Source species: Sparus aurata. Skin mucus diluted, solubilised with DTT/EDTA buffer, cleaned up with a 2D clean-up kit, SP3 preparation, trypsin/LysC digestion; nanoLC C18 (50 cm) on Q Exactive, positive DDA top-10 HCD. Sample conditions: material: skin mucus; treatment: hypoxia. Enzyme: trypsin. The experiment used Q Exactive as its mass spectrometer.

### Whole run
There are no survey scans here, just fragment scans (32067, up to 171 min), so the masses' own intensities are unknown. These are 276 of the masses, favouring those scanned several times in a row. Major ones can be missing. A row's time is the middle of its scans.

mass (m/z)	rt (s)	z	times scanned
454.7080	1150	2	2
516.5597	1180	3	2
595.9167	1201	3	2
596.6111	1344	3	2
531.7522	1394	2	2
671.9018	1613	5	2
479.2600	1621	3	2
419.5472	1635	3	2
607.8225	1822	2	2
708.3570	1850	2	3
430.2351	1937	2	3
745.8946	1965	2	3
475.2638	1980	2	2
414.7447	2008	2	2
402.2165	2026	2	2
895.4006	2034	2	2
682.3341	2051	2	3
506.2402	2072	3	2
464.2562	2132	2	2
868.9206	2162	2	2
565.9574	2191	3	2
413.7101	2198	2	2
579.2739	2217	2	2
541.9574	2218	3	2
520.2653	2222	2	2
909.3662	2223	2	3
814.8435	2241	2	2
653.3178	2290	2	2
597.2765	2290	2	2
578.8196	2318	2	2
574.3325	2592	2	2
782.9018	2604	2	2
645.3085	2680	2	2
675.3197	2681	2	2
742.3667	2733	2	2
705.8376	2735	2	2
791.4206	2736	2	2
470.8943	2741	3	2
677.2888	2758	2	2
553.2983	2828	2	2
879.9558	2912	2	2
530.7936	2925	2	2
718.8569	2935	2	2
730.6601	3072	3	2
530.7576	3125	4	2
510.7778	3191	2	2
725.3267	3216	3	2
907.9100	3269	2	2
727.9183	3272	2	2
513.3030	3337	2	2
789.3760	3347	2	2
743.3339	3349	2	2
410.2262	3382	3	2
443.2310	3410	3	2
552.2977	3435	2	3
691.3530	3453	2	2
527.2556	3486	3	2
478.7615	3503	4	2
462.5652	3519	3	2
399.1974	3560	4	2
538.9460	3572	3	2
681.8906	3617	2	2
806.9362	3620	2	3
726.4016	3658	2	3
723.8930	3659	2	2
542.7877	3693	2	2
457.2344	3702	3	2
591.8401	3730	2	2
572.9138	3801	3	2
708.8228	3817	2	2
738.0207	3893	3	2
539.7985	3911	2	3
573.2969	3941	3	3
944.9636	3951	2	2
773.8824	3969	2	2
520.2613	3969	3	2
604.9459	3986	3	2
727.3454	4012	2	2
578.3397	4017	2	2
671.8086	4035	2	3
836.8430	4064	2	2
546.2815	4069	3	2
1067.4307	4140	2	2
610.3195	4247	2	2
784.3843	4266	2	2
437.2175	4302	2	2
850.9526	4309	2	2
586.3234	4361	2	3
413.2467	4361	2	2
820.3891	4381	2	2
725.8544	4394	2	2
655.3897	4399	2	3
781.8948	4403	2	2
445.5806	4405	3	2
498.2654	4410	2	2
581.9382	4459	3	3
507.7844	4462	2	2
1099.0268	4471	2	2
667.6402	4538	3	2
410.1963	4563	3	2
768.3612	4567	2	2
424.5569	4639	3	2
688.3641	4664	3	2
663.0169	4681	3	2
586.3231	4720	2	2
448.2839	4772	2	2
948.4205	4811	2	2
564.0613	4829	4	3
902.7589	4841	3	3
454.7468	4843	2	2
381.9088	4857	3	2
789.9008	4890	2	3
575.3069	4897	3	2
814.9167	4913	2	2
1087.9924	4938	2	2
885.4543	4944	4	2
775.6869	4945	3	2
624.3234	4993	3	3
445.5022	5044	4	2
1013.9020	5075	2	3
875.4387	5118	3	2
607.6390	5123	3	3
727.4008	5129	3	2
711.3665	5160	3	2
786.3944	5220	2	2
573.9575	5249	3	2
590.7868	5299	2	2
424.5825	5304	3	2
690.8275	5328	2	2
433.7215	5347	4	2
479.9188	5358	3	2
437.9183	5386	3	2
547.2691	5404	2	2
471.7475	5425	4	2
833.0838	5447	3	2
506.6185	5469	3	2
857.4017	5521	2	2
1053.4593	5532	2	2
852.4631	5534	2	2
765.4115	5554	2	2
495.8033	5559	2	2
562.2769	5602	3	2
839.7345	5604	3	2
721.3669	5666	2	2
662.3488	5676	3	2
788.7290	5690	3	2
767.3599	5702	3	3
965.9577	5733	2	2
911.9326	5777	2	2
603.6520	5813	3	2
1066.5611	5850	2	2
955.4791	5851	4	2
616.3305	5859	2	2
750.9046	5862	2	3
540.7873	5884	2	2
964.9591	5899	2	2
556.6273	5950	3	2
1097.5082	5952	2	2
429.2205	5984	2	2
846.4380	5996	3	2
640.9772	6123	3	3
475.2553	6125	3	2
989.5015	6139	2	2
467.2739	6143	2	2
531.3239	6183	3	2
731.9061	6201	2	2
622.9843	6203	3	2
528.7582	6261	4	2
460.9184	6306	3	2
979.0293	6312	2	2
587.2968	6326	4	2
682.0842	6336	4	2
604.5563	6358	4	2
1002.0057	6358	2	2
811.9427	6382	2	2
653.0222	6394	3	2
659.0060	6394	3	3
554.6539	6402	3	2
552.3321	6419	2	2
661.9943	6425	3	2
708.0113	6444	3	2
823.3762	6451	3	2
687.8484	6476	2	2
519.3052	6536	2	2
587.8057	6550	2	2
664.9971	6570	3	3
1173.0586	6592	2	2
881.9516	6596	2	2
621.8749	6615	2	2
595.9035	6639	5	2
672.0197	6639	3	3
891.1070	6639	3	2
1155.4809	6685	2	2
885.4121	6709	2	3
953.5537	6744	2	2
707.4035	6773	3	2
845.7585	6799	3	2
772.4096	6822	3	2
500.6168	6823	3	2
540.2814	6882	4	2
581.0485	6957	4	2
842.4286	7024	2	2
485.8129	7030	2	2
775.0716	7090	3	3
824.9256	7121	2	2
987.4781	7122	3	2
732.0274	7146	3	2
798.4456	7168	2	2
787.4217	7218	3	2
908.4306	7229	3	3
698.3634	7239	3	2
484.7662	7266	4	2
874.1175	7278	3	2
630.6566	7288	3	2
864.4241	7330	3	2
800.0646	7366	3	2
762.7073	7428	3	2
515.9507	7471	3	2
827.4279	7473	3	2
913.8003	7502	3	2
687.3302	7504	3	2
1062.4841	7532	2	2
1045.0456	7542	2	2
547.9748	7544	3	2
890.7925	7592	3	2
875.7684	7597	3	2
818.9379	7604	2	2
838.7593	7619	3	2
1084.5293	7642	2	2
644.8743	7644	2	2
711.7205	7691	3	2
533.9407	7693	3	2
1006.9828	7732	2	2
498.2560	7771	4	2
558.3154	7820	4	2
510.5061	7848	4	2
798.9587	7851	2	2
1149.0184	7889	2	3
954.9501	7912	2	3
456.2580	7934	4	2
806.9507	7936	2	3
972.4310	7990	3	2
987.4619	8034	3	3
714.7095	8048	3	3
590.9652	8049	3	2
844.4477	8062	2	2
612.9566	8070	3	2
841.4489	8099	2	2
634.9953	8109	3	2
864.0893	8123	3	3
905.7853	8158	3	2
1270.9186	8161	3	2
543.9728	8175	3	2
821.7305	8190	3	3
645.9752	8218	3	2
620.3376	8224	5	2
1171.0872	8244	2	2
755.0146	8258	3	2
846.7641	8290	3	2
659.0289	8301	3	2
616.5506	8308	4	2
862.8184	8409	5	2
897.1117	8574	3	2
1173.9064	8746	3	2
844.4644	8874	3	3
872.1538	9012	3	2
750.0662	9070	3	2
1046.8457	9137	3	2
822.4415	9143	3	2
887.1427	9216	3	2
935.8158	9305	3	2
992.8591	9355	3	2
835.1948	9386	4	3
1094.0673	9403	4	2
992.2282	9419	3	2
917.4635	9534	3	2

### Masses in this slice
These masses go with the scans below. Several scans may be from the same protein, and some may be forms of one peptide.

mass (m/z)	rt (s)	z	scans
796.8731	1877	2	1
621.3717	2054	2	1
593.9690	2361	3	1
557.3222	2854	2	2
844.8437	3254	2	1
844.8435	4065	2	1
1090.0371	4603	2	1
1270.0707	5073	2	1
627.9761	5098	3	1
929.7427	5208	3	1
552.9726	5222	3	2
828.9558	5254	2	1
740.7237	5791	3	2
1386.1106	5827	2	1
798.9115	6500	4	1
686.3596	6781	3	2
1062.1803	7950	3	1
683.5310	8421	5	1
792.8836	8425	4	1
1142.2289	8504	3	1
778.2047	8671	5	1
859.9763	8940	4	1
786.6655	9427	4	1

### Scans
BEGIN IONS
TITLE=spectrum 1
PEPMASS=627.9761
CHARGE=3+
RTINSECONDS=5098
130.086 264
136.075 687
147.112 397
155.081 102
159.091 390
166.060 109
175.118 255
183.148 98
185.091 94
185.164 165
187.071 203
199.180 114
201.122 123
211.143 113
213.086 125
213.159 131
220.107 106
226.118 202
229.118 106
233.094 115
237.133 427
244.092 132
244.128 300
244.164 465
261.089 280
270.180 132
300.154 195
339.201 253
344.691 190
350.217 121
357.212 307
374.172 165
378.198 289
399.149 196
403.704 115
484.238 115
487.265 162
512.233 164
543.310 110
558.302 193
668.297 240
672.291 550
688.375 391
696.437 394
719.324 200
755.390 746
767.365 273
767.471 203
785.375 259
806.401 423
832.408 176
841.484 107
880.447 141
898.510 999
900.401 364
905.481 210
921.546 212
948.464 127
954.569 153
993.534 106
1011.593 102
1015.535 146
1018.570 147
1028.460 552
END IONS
Identified fragments:
130.086 → y1-NH3
147.112 → y1
244.164 → y2
300.154 → int(GEL)
378.198 → y7 2+
399.149 → int(PDGE)
512.233 → int(PDGEL)
543.310 → y5
672.291 → b6
755.390 → y7
767.365 → b7-H2O
785.375 → b7
900.401 → b8
1028.460 → b9
Likeliest peptide: RGIDDDLDQVPDGELPK
Confidence: almost certain, 99%
Could also be: none close
From: SEC23 interacting protein (SEC23IP, A0A671XRP5)
Likely interfering peptide: MELLVYSQDR, 2+, precursor 627.31. Ions: y1 175.118, b2 261.089, b3 374.172, y5 668.297, y7 880.447, y8 993.534

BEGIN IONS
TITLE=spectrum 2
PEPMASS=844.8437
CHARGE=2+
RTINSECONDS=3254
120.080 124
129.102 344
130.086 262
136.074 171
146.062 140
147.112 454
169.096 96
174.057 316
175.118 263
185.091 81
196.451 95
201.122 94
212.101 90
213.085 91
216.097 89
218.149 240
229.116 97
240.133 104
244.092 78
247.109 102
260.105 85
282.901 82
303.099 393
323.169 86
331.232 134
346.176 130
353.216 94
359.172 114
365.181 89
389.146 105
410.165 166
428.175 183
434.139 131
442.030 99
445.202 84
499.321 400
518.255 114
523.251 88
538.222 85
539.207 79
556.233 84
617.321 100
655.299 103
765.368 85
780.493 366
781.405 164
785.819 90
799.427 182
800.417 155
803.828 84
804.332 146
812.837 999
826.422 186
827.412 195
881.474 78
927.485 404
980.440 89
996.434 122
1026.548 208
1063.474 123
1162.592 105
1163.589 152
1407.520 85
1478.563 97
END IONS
Identified fragments:
129.102 → y1-H2O
130.086 → y1-NH3
146.062 → a1
147.112 → y1
174.057 → b1
201.122 → y2-NH3
218.149 → y2
303.099 → b2
389.146 → int(EMQ)
434.139 → b3
523.251 → y5
812.837 → prec-CH4SO 2+
980.440 → y9
1063.474 → y10-CH4SO
1407.520 → b12-CH4SO
1478.563 → b13-CH4SO
Likeliest peptide: (+42.01)-MEMQM(+15.99)GERDSSMAK
Confidence: highly likely, 95%
Could also be: none close
From: Junction plakoglobin a (JUP, A0A671TTF4)

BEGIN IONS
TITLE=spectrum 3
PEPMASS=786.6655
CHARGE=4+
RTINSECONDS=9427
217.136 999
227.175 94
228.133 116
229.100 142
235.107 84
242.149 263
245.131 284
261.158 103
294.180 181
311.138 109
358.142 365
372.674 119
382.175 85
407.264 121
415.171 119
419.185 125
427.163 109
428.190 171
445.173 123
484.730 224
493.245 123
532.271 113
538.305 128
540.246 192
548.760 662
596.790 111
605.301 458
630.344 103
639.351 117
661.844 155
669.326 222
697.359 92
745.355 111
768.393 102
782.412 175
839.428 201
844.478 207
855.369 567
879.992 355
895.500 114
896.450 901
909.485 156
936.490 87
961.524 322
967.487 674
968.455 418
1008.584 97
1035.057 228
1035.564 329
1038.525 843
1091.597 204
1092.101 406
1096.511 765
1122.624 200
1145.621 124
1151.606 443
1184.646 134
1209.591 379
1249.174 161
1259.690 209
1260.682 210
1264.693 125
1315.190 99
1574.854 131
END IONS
Identified fragments:
217.136 → a2
245.131 → b2
358.142 → int(PME)
382.175 → int(FYA)
445.173 → int(SPME)
532.271 → y5
630.344 → y11 2+
669.326 → y6
782.412 → y7
844.478 → y15 2+
879.992 → y16 2+
895.500 → y8
961.524 → y17 2+
1008.584 → y9
1035.057 → y18 2+
1035.564 → y18 2+ isotope
1091.597 → y19 2+
1092.101 → y19 2+ isotope
1122.624 → y10
1184.646 → y21 2+
1249.174 → y22 2+
1259.690 → y11
1574.854 → y14
Likeliest peptide: MLSSPMESVLFYAITTLHNLLLHQEGAK
Confidence: almost certain, 99%
Could also be: none close
From: Junction plakoglobin a (JUP, A0A671TTF4)
Likely interfering peptide: NYHPNTQIQILAAGAETMLFK, 3+, precursor 787.41. Ions: y2 294.180, y3 407.264, b3 415.171, y4 538.305, y5 639.351, y6 768.393, y7 839.428, b7 855.369, y8 896.450, y9 967.487, b8 968.455, y10 1038.525, b9 1096.511, y11 1151.606, b10 1209.591, y12 1264.693

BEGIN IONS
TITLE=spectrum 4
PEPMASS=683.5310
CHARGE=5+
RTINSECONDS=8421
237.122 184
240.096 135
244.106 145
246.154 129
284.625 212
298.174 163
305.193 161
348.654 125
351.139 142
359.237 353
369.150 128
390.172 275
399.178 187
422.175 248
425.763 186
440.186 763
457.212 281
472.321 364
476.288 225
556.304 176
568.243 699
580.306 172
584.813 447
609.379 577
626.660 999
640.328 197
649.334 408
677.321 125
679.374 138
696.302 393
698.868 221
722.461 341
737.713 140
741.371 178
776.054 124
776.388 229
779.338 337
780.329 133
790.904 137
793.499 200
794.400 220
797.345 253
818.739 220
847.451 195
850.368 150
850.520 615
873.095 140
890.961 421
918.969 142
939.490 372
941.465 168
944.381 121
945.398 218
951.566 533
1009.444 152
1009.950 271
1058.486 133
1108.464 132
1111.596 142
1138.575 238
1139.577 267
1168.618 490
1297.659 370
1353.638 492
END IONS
Identified fragments:
246.154 → y2
284.625 → b6 2+
305.193 → y5 2+
348.654 → b7 2+
351.139 → b4-H2O
359.237 → y3
369.150 → b4
390.172 → b8-H2O 2+
399.178 → b8 2+
422.175 → b5-H2O
425.763 → y8 2+
440.186 → b5
472.321 → y4
476.288 → y9 2+
556.304 → y10 2+
568.243 → b6
584.813 → y11 2+
609.379 → y5
640.328 → y12-H2O 2+
649.334 → y12 2+
696.302 → b7
698.868 → y13 2+
722.461 → y6
737.713 → y20 3+
776.054 → y21 3+
776.388 → y21 3+ isotope
779.338 → b8-H2O
793.499 → y7
797.345 → b8
818.739 → y22 3+
850.520 → y8
873.095 → y23 3+
941.465 → y17-NH3 2+
951.566 → y9
1009.444 → b18 2+
1009.950 → b18 2+ isotope
1111.596 → y10
1168.618 → y11
1297.659 → y12
Likeliest peptide: HGSSAQQTYQDGVRMEEIVEGC(+57.02)TGALHILAR
Confidence: almost certain, 99%
Could also be: none close
From: Junction plakoglobin a (JUP, A0A671TTF4)

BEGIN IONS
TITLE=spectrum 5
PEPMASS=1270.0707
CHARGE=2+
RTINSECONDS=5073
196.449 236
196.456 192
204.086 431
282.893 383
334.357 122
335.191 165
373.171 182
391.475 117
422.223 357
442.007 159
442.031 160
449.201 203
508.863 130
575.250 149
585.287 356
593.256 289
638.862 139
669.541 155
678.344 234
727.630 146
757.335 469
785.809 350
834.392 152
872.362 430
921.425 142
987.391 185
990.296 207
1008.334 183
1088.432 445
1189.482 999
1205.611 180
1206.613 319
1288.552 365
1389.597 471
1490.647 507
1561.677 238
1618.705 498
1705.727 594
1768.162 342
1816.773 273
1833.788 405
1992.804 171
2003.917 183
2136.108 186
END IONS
Identified fragments:
335.191 → y3
373.171 → int(GLDS)
422.223 → y4
449.201 → b4
575.250 → b6-H2O
585.287 → y5
593.256 → b6
757.335 → y7
834.392 → b8
872.362 → y8
921.425 → b9
987.391 → y9
1088.432 → y10
1189.482 → y11
1288.552 → y12
1389.597 → y13
1490.647 → y14
1561.677 → y15
1618.705 → y16
1705.727 → y17
1816.773 → y18-NH3
1833.788 → y18
2003.917 → y20
Likeliest peptide: YGLDSGIQSGATTVTTDDGDYSTSK
Confidence: almost certain, 99%
Could also be: none close
From: Junction plakoglobin a (JUP, A0A671TTF4)

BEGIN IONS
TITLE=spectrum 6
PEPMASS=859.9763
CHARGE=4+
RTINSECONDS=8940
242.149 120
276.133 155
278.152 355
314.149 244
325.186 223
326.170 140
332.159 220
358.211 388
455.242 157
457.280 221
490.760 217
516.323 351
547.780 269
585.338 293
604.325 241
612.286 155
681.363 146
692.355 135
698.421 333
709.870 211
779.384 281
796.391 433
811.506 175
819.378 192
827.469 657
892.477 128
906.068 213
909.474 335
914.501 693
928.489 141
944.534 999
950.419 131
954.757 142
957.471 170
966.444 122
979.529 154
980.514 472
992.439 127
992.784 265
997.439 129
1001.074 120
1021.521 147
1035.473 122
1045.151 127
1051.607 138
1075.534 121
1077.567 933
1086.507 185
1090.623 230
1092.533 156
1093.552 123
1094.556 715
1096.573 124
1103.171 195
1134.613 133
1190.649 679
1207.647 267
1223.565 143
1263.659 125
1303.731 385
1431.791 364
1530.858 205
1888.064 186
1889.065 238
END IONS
Identified fragments:
242.149 → int(LQ)
325.186 → int(PIN)
326.170 → b3
358.211 → int(PLF)
455.242 → b8 2+
457.280 → int(PLFV)
490.760 → b9 2+
516.323 → y4
547.780 → b10 2+
585.338 → int(PLFVQ)
604.325 → b11 2+
681.363 → int(PINRAE)
698.421 → int(PLFVQL)
709.870 → b13-H2O 2+
796.391 → b7
827.469 → y7
909.474 → b8
914.501 → y8
944.534 → y16 2+
980.514 → b9
1001.074 → y17 2+
1051.607 → y18 2+
1077.567 → y9
1094.556 → b10
1190.649 → y10
1207.647 → b11
1303.731 → y11
1431.791 → y12
1530.858 → y13
1888.064 → y16
1889.065 → y16 isotope
Likeliest peptide: DPINRAEIANLQTIPLFVQLLYSPVDNVKR
Confidence: almost certain, 99%
Could also be: none close
From: Junction plakoglobin a (JUP, A0A671TTF4)

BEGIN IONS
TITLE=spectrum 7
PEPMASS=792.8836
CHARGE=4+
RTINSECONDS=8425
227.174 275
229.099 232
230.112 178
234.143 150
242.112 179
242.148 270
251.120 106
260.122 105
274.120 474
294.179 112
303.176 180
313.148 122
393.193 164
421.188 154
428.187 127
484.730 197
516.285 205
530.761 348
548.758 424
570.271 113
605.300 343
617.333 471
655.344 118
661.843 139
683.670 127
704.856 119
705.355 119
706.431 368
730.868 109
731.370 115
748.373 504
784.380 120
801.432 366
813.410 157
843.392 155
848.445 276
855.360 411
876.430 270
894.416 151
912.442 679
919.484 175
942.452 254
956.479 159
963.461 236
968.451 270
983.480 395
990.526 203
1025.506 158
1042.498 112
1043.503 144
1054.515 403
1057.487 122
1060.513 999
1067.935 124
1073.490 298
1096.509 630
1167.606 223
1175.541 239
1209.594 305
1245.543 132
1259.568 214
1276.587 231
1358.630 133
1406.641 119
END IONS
Identified fragments:
242.112 → int(TGT-H2O)
260.122 → int(TGT)
274.120 → b3
303.176 → y2
313.148 → int(PSQ)
393.193 → a4
421.188 → b4
516.285 → y4
530.761 → y9 2+
570.271 → int(PETLE)
617.333 → y5
748.373 → y6
876.430 → y7
963.461 → y8
1042.498 → y9-H2O
1043.503 → y9-H2O isotope
1060.513 → y9
1073.490 → b10-H2O
1175.541 → y10
1259.568 → y11-NH3
1276.587 → y11
Likeliest peptide: AAMFPETLETGTTILSTQTDPSQMTNVQR
Confidence: highly likely, 90%
Could also be: none close
From: Junction plakoglobin a (JUP, A0A671TTF4)

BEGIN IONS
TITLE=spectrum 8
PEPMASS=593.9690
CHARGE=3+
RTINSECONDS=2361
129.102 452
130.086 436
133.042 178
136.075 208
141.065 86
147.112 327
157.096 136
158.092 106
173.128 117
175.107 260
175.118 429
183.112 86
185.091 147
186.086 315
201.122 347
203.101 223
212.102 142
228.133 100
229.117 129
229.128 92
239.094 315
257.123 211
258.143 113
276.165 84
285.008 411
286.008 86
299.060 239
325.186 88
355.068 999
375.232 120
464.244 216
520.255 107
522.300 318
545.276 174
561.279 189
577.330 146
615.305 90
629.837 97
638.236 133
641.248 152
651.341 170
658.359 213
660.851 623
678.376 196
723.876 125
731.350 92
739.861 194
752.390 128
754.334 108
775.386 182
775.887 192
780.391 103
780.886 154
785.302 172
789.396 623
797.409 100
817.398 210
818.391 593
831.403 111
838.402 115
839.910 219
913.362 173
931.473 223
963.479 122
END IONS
Identified fragments:
158.092 → y1-NH3
175.107 → a2
175.118 → y1
185.091 → b2-H2O
203.101 → b2
276.165 → y2
375.232 → y3
522.300 → y4
651.341 → y5
731.350 → y12-NH3 2+
739.861 → y12 2+
752.390 → y6
780.391 → y13-H2O 2+
780.886 → y13-NH3 2+
789.396 → y13 2+
817.398 → b7
831.403 → y14-NH3 2+
839.910 → y14 2+
963.479 → y8
Likeliest peptide: TTVTREEPNTEFVTR
Confidence: almost certain, 99%
Could also be: none close
From: Junction plakoglobin a (JUP, A0A671TTF4)

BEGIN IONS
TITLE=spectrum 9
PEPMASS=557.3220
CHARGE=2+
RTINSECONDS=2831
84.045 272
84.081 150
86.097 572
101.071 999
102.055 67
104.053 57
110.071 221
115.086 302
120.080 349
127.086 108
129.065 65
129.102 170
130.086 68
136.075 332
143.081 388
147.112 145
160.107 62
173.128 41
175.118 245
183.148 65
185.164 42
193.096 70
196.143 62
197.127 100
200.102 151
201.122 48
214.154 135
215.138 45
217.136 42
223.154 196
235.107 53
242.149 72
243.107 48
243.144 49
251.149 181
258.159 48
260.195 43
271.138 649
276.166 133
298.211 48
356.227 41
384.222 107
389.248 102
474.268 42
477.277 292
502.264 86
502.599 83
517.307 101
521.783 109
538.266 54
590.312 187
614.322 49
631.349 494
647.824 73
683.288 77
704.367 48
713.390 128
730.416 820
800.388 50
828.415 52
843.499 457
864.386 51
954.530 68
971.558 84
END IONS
Identified fragments:
84.045 → imm Q-NH3
86.097 → imm L/I
101.071 → imm Q
115.086 → a2
143.081 → b2
175.118 → y1
197.127 → int(LT-H2O)
200.102 → int(AQ)
214.154 → int(QI-CO)
215.138 → int(LT)
242.149 → int(QI)
243.107 → int(NQ)
243.144 → a3
271.138 → b3
276.166 → y2
356.227 → a4
384.222 → b4
389.248 → y3
477.277 → y8-H2O 2+
517.307 → y4
614.322 → y5-NH3
631.349 → y5
713.390 → y6-NH3
730.416 → y6
843.499 → y7
954.530 → y8-NH3
971.558 → y8
Likeliest peptide: AAQIVNQLTR
Confidence: almost certain, 99%
Could also be: none close
From: Junction plakoglobin a (JUP, A0A671TTF4)

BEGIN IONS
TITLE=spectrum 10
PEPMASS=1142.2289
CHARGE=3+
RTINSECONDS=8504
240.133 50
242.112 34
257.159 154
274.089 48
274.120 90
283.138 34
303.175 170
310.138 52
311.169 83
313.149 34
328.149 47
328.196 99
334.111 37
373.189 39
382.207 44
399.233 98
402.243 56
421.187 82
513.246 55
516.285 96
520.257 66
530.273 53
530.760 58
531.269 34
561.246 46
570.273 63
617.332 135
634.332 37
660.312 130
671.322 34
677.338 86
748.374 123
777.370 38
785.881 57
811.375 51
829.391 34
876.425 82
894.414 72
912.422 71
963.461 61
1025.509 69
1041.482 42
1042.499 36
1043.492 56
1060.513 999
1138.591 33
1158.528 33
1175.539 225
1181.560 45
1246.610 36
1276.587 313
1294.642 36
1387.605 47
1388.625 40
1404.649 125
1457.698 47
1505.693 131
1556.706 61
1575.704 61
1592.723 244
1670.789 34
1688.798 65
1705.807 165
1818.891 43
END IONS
Relative to scan 7, this peptide measures about 256.16 Da heavier. Shared peaks include that scan's y5, y6, y7, y8, y9, y9 2+, y10 and y11. Moved by the same mass: scan 7's b3 to 530.273 (b5 here), b4 to 677.338 (b6 here).
Identified fragments:
240.133 → b2-NH3
257.159 → b2
274.120 → int(AAM)
303.175 → y2
310.138 → int(PET-H2O)
311.169 → b3-NH3
313.149 → int(PSQ)
328.149 → int(PET)
328.196 → b3
382.207 → b4-NH3
399.233 → b4
402.243 → y3
421.187 → int(AAMF)
513.246 → b5-NH3
516.285 → y4
530.273 → b5
530.760 → y9 2+
570.273 → int(PETLE)
617.332 → y5
660.312 → b6-NH3
671.322 → int(PETLET)
677.338 → b6
748.374 → y6
876.425 → y7
963.461 → y8
1042.499 → y9-H2O
1043.492 → y9-NH3
1060.513 → y9
1175.539 → y10
1246.610 → b11
1276.587 → y11
1404.649 → y12
1505.693 → y13
1575.704 → y14-NH3
1592.723 → y14
1705.807 → y15
1818.891 → y16
Likeliest peptide: VR(+0.98)AAMFPETLETGTTILSTQTDPSQMTNVQR
Confidence: highly likely, 90%
Could also be: none close
From: Junction plakoglobin a (JUP, A0A671TTF4)

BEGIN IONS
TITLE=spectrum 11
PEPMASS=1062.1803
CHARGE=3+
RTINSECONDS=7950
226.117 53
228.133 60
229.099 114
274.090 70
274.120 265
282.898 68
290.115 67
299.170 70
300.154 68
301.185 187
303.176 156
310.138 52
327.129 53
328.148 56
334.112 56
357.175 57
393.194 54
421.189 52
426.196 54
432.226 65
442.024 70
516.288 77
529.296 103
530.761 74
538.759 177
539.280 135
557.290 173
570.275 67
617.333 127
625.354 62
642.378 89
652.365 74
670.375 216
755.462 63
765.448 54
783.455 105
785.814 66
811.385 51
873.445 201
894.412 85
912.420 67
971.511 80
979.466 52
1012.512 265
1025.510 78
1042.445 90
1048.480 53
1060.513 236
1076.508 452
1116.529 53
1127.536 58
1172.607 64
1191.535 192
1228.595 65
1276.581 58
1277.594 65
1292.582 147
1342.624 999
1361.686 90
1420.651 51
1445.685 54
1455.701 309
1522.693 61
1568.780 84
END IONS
Against scan 7, this peptide measures about 16.01 Da heavier. Shared peaks include scan 7's b3, b4, y2, y4 and y5. Shifted by that mass, divided by the ion's charge: that scan's y8 to 979.466, y9 to 1076.508, y9 2+ to 538.759, y10 to 1191.535, y11 to 1292.582.
Identified fragments:
274.120 → b3
303.176 → y2
310.138 → int(PET-H2O)
328.148 → int(PET)
393.194 → a4
421.189 → b4
516.288 → y4
538.759 → y9 2+
570.275 → int(PETLE)
617.333 → y5
979.466 → y8
1012.512 → y9-CH4SO
1076.508 → y9
1127.536 → y10-CH4SO
1191.535 → y10
1292.582 → y11
1420.651 → y12
1445.685 → b14-H2O
Likeliest peptide: AAMFPETLETGTTILSTQTDPSQM(+15.99)TNVQR
Confidence: highly likely, 90%
Could also be: none close
From: Junction plakoglobin a (JUP, A0A671TTF4)

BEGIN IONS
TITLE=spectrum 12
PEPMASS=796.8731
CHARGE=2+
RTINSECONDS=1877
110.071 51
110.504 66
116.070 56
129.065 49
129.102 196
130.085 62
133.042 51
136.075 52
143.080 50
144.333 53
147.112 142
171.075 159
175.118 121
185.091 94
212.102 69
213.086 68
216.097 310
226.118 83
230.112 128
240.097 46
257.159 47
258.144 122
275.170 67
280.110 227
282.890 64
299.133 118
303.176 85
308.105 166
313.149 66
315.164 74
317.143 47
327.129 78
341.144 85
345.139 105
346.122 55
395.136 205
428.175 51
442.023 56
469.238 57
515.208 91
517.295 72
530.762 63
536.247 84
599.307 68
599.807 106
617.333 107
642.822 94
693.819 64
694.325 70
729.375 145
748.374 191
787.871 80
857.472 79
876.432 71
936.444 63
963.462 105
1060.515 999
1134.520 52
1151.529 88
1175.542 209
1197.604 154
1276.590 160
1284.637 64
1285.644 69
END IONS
Against scan 7, this peptide measures about 1575.77 Da lighter. Recurring here: that scan's y5, y6, y7, y8, y9, y9 2+, y10 and y11.
Identified fragments:
171.075 → b2-H2O
175.118 → y1
299.133 → b3-H2O
303.176 → y2
313.149 → int(PSQ)
315.164 → int(TNV)
317.143 → b3
327.129 → int(QTD-H2O)
345.139 → int(QTD)
428.175 → int(DPSQ)
515.208 → b5-H2O
530.762 → y9 2+
617.333 → y5
693.819 → y12-H2O 2+
694.325 → y12-H2O 2+ isotope
748.374 → y6
876.432 → y7
963.462 → y8
1060.515 → y9
1175.542 → y10
1276.590 → y11
Likeliest peptide: STQTDPSQMTNVQR
Confidence: almost certain, 99%
Could also be: none close
From: Junction plakoglobin a (JUP, A0A671TTF4)

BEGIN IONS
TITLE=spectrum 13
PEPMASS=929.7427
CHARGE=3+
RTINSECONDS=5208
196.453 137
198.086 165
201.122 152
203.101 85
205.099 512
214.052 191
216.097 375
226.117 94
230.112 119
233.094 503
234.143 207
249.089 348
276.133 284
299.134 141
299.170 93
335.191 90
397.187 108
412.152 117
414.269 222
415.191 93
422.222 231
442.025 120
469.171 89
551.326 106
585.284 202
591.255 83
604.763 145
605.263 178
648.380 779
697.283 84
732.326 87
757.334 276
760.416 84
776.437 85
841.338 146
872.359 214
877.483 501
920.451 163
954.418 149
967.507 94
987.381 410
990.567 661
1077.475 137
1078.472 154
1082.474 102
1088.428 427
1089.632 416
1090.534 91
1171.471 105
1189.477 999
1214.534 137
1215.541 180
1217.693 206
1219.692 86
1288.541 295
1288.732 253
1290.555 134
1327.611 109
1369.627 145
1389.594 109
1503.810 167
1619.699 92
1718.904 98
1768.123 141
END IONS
Relative to scan 5, the neutral mass is about 248.08 Da heavier. Recurring here: scan 5's y5, y7, y8, y9, y10, y11, y12 and y13. Moved by the same mass: scan 5's b4 to 697.283 (b6 here), b6 to 841.338 (b8 here), b8 to 1082.474 (b10 here).
Identified fragments:
198.086 → int(SGA-H2O)
203.101 → y4-NH3 2+
216.097 → int(SGA)
230.112 → int(GAT)
234.143 → y2
249.089 → b2
299.170 → int(GIQ)
335.191 → y3
412.152 → b3
422.222 → y4
469.171 → b4
585.284 → y5
697.283 → b6
757.334 → y7
841.338 → b8
872.359 → y8
954.418 → b9
987.381 → y9
1082.474 → b10
1088.428 → y10
1171.471 → y11-H2O
1189.477 → y11
1288.541 → y12
1389.594 → y13
Likeliest peptide: TM(+15.99)YGLDSGIQSGATTVTTDDGDYSTSK
Confidence: almost certain, 99%
Could also be: none close
From: Junction plakoglobin a (JUP, A0A671TTF4)

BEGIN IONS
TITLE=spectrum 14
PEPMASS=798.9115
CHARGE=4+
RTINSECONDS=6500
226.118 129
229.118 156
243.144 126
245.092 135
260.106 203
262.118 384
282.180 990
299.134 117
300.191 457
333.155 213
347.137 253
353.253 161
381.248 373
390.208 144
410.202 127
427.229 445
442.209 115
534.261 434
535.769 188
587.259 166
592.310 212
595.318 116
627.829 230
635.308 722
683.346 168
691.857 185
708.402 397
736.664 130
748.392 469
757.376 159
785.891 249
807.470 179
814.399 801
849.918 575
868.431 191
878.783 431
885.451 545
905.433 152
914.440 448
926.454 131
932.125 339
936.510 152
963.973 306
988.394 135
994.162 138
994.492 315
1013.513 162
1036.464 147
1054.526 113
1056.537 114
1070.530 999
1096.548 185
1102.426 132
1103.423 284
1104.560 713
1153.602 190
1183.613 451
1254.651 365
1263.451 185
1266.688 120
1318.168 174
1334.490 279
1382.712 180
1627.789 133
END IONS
Identified fragments:
229.118 → int(VE)
243.144 → int(NK)
260.106 → int(VC(+57.02))
282.180 → b3-H2O
299.134 → int(PSN)
300.191 → b3
347.137 → int(SVC(+57.02))
381.248 → b4-H2O
390.208 → y3
427.229 → int(PSNK)
534.261 → y5
535.769 → y10 2+
592.310 → y11 2+
595.318 → int(PSNKPA)
627.829 → y12 2+
635.308 → y6
683.346 → y13-NH3 2+
691.857 → y13 2+
748.392 → y7
757.376 → y14 2+
785.891 → y15 2+
814.399 → y16 2+
849.918 → y17 2+
868.431 → y8-NH3
878.783 → y26 3+
885.451 → y8
905.433 → y18-H2O 2+
914.440 → y18 2+
932.125 → y27 3+
963.973 → y19 2+
994.162 → y29 3+
994.492 → y29 3+ isotope
1013.513 → y9
1070.530 → y10
1104.560 → y22 2+
1153.602 → b11
1183.613 → y11
1254.651 → y12
1266.688 → b12
1382.712 → y13
1627.789 → y16
Likeliest peptide: VLSVC(+57.02)PSNKPAIVEAGGMQALGQHLTGSSQR
Confidence: almost certain, 99%
Could also be: none close
From: Junction plakoglobin a (JUP, A0A671TTF4)

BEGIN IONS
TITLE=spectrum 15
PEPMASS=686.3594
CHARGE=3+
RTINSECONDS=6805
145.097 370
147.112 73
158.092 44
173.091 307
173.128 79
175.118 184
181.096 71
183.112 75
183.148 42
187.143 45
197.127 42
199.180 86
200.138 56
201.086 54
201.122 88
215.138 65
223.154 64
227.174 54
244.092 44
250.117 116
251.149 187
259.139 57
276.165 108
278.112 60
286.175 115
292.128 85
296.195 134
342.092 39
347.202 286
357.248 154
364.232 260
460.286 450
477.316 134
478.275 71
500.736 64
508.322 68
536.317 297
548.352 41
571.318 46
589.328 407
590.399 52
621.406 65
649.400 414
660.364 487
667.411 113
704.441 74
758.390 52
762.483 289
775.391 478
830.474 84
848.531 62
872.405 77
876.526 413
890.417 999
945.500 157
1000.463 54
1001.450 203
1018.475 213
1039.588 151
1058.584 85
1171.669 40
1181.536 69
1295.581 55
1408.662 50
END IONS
Identified fragments:
145.097 → a2
158.092 → y1-NH3
173.091 → b2
175.118 → y1
199.180 → int(II-CO)
201.086 → int(AE)
223.154 → int(IH-CO)
227.174 → int(II)
244.092 → int(QD)
250.117 → int(NY-CO)
251.149 → int(IH)
259.139 → y2-NH3
276.165 → y2
278.112 → int(NY)
286.175 → b3
292.128 → int(YQ)
347.202 → y3
364.232 → int(IIH)
460.286 → y4
477.316 → int(IIHL)
478.275 → int(HLIN)
500.736 → y9-H2O 2+
508.322 → a5
536.317 → b5
571.318 → y5-H2O
589.328 → y5
621.406 → a6
649.400 → b6
660.364 → y6
762.483 → b7
775.391 → y7
848.531 → a8
872.405 → y8-H2O
876.526 → b8
890.417 → y8
1000.463 → y9-H2O
1001.450 → y9-NH3
1018.475 → y9
1039.588 → b9
1181.536 → y10
1295.581 → y11
1408.662 → y12
Likeliest peptide: TAIIHLINYQDDAELATR
Confidence: almost certain, 99%
Could also be: none close
From: Junction plakoglobin a (JUP, A0A671TTF4)

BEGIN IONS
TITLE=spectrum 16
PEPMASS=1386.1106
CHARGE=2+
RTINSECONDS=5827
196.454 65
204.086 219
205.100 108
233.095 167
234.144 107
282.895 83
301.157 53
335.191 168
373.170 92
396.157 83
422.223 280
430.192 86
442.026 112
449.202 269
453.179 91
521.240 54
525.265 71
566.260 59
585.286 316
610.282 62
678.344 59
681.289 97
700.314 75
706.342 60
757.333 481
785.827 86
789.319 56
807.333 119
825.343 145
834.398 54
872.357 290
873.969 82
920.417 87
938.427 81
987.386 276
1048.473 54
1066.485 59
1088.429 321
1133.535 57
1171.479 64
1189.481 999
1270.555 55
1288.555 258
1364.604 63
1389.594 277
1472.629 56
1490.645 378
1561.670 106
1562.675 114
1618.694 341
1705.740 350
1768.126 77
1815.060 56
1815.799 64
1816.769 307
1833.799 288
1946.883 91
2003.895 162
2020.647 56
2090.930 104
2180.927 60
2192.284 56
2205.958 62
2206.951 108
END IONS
Compared with scan 13, the neutral mass is about 16.00 Da lighter. Recurring here: that scan's y5, y7, y8, y9, y10, y11, y12 and y13. Shifted by that mass: that scan's b2 to 233.095, b3 to 396.157, b4 to 453.179, b6 to 681.289, b8 to 825.343.
Identified fragments:
205.100 → a2
233.095 → b2
234.144 → y2
335.191 → y3
373.170 → int(GLDS)
396.157 → b3
422.223 → y4
449.202 → int(YGLD)
453.179 → b4
566.260 → b5
585.286 → y5
681.289 → b6
700.314 → y6
757.333 → y7
807.333 → b8-H2O
825.343 → b8
872.357 → y8
920.417 → b9-H2O
938.427 → b9
987.386 → y9
1048.473 → b10-H2O
1066.485 → b10
1088.429 → y10
1171.479 → y11-H2O
1189.481 → y11
1288.555 → y12
1364.604 → b14-H2O
1389.594 → y13
1472.629 → y14-H2O
1490.645 → y14
1561.670 → y15
1562.675 → y15 isotope
1618.694 → y16
1705.740 → y17
1816.769 → y18-NH3
1833.799 → y18
1946.883 → y19
2003.895 → y20
2090.930 → y21
2205.958 → y22
2206.951 → y22 isotope
Likeliest peptide: TMYGLDSGIQSGATTVTTDDGDYSTSK
Confidence: almost certain, 99%
Could also be: none close
From: Junction plakoglobin a (JUP, A0A671TTF4)

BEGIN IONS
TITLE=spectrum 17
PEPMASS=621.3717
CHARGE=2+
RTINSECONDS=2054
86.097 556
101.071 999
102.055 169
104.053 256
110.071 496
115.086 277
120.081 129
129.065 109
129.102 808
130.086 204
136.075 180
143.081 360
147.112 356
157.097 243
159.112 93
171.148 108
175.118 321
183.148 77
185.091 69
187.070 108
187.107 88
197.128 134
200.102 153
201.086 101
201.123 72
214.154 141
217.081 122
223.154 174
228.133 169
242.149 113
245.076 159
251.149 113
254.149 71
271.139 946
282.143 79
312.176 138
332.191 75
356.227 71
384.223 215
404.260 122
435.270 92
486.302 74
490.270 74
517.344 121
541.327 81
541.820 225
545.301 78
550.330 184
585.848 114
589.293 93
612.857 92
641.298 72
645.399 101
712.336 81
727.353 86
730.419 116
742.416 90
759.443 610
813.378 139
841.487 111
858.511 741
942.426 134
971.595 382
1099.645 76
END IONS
Compared with scan 9, this peptide measures about 128.10 Da heavier. The peaks in common include that scan's b2, b3 and b4. Shifted by that mass: scan 9's y2 to 404.260 (y3 here), y3 to 517.344 (y4 here), y4 to 645.399 (y5 here), y5 to 759.443 (y6 here), y6 to 858.511 (y7 here).
Identified fragments:
86.097 → imm L/I
101.071 → imm Q
115.086 → a2
129.102 → y1-H2O
130.086 → y1-NH3
143.081 → b2
147.112 → y1
200.102 → int(AQ)
214.154 → int(QI-CO)
242.149 → int(QI)
271.139 → b3
356.227 → a4
384.223 → b4
404.260 → y3
486.302 → y8 2+
517.344 → y4
541.327 → y9-H2O 2+
541.820 → y9-NH3 2+
550.330 → y9 2+
585.848 → y10 2+
612.857 → prec-NH3 2+
645.399 → y5
742.416 → y6-NH3
759.443 → y6
841.487 → y7-NH3
858.511 → y7
971.595 → y8
1099.645 → y9
Likeliest peptide: AAQIVNQLTRK
Confidence: almost certain, 99%
Could also be: none close
From: Junction plakoglobin a (JUP, A0A671TTF4)

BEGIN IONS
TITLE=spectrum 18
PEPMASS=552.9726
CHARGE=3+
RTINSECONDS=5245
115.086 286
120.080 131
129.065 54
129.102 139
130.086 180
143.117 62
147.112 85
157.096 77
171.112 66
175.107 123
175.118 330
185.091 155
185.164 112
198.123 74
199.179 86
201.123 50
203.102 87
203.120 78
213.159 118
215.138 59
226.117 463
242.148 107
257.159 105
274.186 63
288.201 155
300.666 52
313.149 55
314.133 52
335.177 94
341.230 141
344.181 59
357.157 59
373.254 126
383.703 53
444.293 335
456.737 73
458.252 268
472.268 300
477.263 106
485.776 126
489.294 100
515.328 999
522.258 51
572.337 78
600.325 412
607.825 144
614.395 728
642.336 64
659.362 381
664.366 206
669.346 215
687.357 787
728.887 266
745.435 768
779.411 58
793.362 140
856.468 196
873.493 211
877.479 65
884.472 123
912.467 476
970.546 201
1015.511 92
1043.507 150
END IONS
Identified fragments:
143.117 → int(VA-CO)
157.096 → int(SP-CO)
171.112 → int(VA)
175.118 → y1
185.091 → int(SP)
198.123 → int(PQ-CO)
226.117 → int(PQ)
242.148 → int(VAA)
257.159 → y2-NH3
274.186 → y2
300.666 → b5 2+
313.149 → int(QSP)
335.177 → b6-H2O 2+
341.230 → b3
344.181 → b6 2+
357.157 → int(PQM)
373.254 → y3
383.703 → b7-H2O 2+
444.293 → y4
456.737 → b8 2+
472.268 → b4
477.263 → y9-NH3 2+
485.776 → y9 2+
515.328 → y5
522.258 → b9 2+
600.325 → b5
614.395 → y6
659.362 → a6
669.346 → b6-H2O
687.357 → b6
745.435 → y7
856.468 → y8-NH3
873.493 → y8
884.472 → a8
912.467 → b8
970.546 → y9
1015.511 → a9
1043.507 → b9
Likeliest peptide: RALMQSPQMVAAVVR
Confidence: almost certain, 99%
Could also be: none close
From: Junction plakoglobin a (JUP, A0A671TTF4)

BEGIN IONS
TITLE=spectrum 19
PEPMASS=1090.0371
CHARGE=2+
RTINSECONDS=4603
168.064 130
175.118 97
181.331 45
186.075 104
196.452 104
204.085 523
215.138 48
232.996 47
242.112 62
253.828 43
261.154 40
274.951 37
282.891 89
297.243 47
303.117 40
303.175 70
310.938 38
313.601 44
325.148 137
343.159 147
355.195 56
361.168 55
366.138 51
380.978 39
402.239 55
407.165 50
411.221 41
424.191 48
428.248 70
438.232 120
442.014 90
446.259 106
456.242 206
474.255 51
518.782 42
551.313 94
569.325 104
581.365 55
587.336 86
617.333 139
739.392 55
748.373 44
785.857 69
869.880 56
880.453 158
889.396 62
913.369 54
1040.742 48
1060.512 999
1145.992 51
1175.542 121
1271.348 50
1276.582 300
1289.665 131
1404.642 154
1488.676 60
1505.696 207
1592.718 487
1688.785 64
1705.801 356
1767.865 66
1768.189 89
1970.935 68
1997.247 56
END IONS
Relative to scan 12, the neutral mass is about 586.33 Da heavier. Shared peaks include scan 12's y1, y2, y5, y6, y9, y10 and y11.
Identified fragments:
175.118 → y1
215.138 → int(TI)
242.112 → b3-H2O
303.175 → y2
343.159 → b4-H2O
361.168 → b4
402.239 → y3
446.259 → a5
456.242 → b5-H2O
474.255 → b5
569.325 → b6-H2O
587.336 → b6
617.333 → y5
748.373 → y6
1060.512 → y9
1175.542 → y10
1276.582 → y11
1404.642 → y12
1488.676 → y13-NH3
1505.696 → y13
1592.718 → y14
1688.785 → y15-NH3
1705.801 → y15
Likeliest peptide: TGTTILSTQTDPSQMTNVQR
Confidence: almost certain, 99%
Could also be: none close
From: Junction plakoglobin a (JUP, A0A671TTF4)

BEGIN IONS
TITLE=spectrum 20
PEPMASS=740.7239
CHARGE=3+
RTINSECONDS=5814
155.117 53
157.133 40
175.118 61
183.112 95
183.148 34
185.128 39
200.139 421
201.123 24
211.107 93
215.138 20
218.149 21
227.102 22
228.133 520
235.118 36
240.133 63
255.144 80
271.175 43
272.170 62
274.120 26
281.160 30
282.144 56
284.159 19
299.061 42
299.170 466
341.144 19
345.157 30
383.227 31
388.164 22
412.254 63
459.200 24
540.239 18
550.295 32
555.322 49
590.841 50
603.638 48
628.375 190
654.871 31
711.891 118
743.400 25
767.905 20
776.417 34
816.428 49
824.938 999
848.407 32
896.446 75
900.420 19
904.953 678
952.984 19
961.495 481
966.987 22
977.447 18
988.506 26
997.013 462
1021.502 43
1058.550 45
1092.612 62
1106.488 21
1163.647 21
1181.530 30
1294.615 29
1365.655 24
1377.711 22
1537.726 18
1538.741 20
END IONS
Identified fragments:
157.133 → int(LA-CO)
175.118 → y1
185.128 → int(LA)
200.139 → a2
211.107 → b2-NH3
227.102 → int(PE)
228.133 → b2
255.144 → y2-NH3
271.175 → y5 2+
272.170 → y2
274.120 → int(LC(+57.02))
281.160 → b3-H2O
282.144 → b3-NH3
299.170 → b3
341.144 → int(PEN)
345.157 → int(ALC(+57.02))
412.254 → b4
540.239 → int(PENQA)
555.322 → y10 2+
590.841 → y11 2+
628.375 → y6
654.871 → y12 2+
711.891 → y13 2+
743.400 → y7
767.905 → y14-NH3 2+
776.417 → y14 2+
816.428 → y15-NH3 2+
824.938 → y15 2+
896.446 → y16-NH3 2+
904.953 → y16 2+
952.984 → y17-NH3 2+
961.495 → y17 2+
988.506 → y18-NH3 2+
997.013 → y18 2+
1092.612 → y10-NH3
1163.647 → y11-NH3
Likeliest peptide: NLALC(+57.02)PENQAPLRDSGVIPR
Confidence: almost certain, 99%
Could also be: none close
From: Junction plakoglobin a (JUP, A0A671TTF4)

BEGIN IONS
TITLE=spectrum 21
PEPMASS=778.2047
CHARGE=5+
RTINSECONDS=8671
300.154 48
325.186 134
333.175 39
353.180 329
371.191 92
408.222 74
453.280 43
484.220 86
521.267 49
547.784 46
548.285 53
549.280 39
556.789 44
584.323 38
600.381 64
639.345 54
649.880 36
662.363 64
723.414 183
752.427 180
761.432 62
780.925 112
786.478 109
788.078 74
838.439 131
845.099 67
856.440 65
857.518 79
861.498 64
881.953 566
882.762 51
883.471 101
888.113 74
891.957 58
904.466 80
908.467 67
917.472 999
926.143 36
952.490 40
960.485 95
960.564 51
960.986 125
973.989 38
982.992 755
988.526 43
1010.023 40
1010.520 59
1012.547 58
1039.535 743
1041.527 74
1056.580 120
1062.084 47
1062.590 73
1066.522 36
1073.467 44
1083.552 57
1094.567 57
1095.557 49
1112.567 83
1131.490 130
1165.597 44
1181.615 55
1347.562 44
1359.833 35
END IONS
Identified fragments:
300.154 → b3
325.186 → int(PNL)
333.175 → y3
453.280 → int(IKPN)
521.267 → y10 2+
547.784 → b10-H2O 2+
548.285 → b10-H2O 2+ isotope
556.789 → b10 2+
639.345 → b6
752.427 → b7
788.078 → y23 3+
845.099 → y25 3+
856.440 → y17 2+
883.471 → b8
888.113 → b25 3+
891.957 → y18 2+
904.466 → y9
960.485 → y19 2+
960.986 → y19 2+ isotope
1010.023 → y20 2+
1010.520 → y20 2+ isotope
1041.527 → y10
1083.552 → y21 2+
1094.567 → b10-H2O
1112.567 → b10
1165.597 → b22 2+
1181.615 → y23 2+
Likeliest peptide: DAIKPNLMQTLEGNPVFVHAGPFANIAHGNSSILADK
Confidence: highly likely, 90%
Could also be: none close
From: C-1-tetrahydrofolate synthase, cytoplasmic (MTHFD1, A0A671XDP8)

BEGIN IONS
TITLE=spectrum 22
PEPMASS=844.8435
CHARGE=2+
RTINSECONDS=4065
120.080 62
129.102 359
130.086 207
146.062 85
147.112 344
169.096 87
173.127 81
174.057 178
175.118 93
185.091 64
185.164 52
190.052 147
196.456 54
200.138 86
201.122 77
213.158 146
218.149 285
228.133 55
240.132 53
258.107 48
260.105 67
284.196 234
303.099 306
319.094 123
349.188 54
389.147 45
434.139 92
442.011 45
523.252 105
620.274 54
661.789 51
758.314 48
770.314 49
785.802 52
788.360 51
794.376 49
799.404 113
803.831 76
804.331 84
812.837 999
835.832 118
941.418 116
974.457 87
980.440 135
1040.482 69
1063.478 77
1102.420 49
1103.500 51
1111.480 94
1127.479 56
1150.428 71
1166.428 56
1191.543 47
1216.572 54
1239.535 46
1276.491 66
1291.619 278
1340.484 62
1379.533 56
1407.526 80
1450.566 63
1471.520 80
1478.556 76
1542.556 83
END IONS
Same precursor as scan 2, but 14 min later. A modification may sit on another residue here, which would move the fragments between the two sites. Shared peaks include that scan's b1, b2, y1, y2, y5 and y9.
Identified fragments:
129.102 → y1-H2O
130.086 → y1-NH3
146.062 → a1
147.112 → y1
174.057 → b1
200.138 → y2-H2O
201.122 → y2-NH3
218.149 → y2
303.099 → b2
349.188 → y3
523.252 → y5
620.274 → y11 2+
758.314 → y13 2+
794.376 → y7
812.837 → prec-CH4SO 2+
835.832 → prec-H2O 2+
980.440 → y9
1102.420 → b9-CH4SO
1111.480 → y10
1166.428 → b9
1239.535 → y11
1276.491 → b11-CH4SO
1340.484 → b11
1407.526 → b12-CH4SO
1471.520 → b12
1478.556 → b13-CH4SO
1542.556 → b13
Likeliest peptide: (+42.01)-MEM(+15.99)QMGERDSSMAK
Confidence: about even, 60%
Could also be: (+42.01)-MEMQM(+15.99)GERDSSMAK (less likely, 30%); (+42.01)-M(+15.99)EMQMGERDSSMAK (less likely, 5%)
Same sequence; the site is what is uncertain.
From: Junction plakoglobin a (JUP, A0A671TTF4)

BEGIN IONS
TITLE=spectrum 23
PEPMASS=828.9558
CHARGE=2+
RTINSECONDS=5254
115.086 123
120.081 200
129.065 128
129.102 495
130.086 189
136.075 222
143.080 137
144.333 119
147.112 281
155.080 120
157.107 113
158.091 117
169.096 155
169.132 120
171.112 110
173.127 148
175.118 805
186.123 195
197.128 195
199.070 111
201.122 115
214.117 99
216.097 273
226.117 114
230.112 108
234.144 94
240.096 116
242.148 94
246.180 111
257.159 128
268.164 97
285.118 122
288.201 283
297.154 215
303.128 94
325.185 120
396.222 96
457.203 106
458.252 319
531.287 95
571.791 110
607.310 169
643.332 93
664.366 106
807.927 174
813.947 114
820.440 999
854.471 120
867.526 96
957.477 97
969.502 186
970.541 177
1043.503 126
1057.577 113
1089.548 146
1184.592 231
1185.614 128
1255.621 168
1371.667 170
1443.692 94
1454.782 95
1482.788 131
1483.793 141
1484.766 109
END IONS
Same neutral mass as scan 18, in a different charge state and at about the same time. Shared peaks include scan 18's b9, y1 and y9.
Identified fragments:
157.107 → y1-H2O
158.091 → y1-NH3
175.118 → y1
242.148 → int(VAA)
257.159 → y2-NH3
571.791 → b10 2+
607.310 → b11 2+
820.440 → prec-NH3 2+
970.541 → y9
1043.503 → b9
1057.577 → y10
1454.782 → a14
1482.788 → b14
1483.793 → b14 isotope
Likeliest peptide: RALMQSPQMVAAVVR
Confidence: highly likely, 90%
Could also be: none close
From: Junction plakoglobin a (JUP, A0A671TTF4)
Likely interfering peptide: TNSTASQDSGGFFLVK, 2+, precursor 829.90. Ions: y1 147.112, b2 216.097, y2 246.180, b3 303.128, y8 854.471, y9 969.502, y11 1184.592, y12 1255.621

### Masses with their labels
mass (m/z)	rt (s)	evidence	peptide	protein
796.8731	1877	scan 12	STQTDPSQMTNVQR	JUP
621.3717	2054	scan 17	AAQIVNQLTRK	JUP
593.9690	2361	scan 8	TTVTREEPNTEFVTR	JUP
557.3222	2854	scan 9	AAQIVNQLTR	JUP
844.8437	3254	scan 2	(+42.01)-MEMQM(+15.99)GERDSSMAK	JUP
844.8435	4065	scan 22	(+42.01)-MEM(+15.99)QMGERDSSMAK (site uncertain)	JUP
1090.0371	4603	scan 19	TGTTILSTQTDPSQMTNVQR	JUP
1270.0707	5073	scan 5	YGLDSGIQSGATTVTTDDGDYSTSK	JUP
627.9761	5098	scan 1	RGIDDDLDQVPDGELPK	SEC23IP
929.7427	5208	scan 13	TM(+15.99)YGLDSGIQSGATTVTTDDGDYSTSK	JUP
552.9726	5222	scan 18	RALMQSPQMVAAVVR	JUP
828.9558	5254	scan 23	RALMQSPQMVAAVVR	JUP
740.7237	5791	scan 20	NLALC(+57.02)PENQAPLRDSGVIPR	JUP
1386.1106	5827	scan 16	TMYGLDSGIQSGATTVTTDDGDYSTSK	JUP
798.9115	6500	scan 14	VLSVC(+57.02)PSNKPAIVEAGGMQALGQHLTGSSQR	JUP
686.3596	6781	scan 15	TAIIHLINYQDDAELATR	JUP
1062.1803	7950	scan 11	AAMFPETLETGTTILSTQTDPSQM(+15.99)TNVQR	JUP
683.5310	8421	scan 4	HGSSAQQTYQDGVRMEEIVEGC(+57.02)TGALHILAR	JUP
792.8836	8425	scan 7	AAMFPETLETGTTILSTQTDPSQMTNVQR	JUP
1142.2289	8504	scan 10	VR(+0.98)AAMFPETLETGTTILSTQTDPSQMTNVQR	JUP
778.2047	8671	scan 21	DAIKPNLMQTLEGNPVFVHAGPFANIAHGNSSILADK	MTHFD1
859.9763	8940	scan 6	DPINRAEIANLQTIPLFVQLLYSPVDNVKR	JUP
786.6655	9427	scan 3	MLSSPMESVLFYAITTLHNLLLHQEGAK	JUP

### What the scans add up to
- Scans 2, 3, 4, 5, 6, 7, 8, 9, 10, 11, 12, 13, 14, 15, 16, 17, 18, 19, 20, 22 and 23: 17 peptides of Junction plakoglobin a (JUP, A0A671TTF4). These scans cover residues 1-14, 21-47, 54-68, 72-102, 112-129, 149-159, 164-178, 221-248, 324-354, 494-513 and 528-588 of its 724 residues.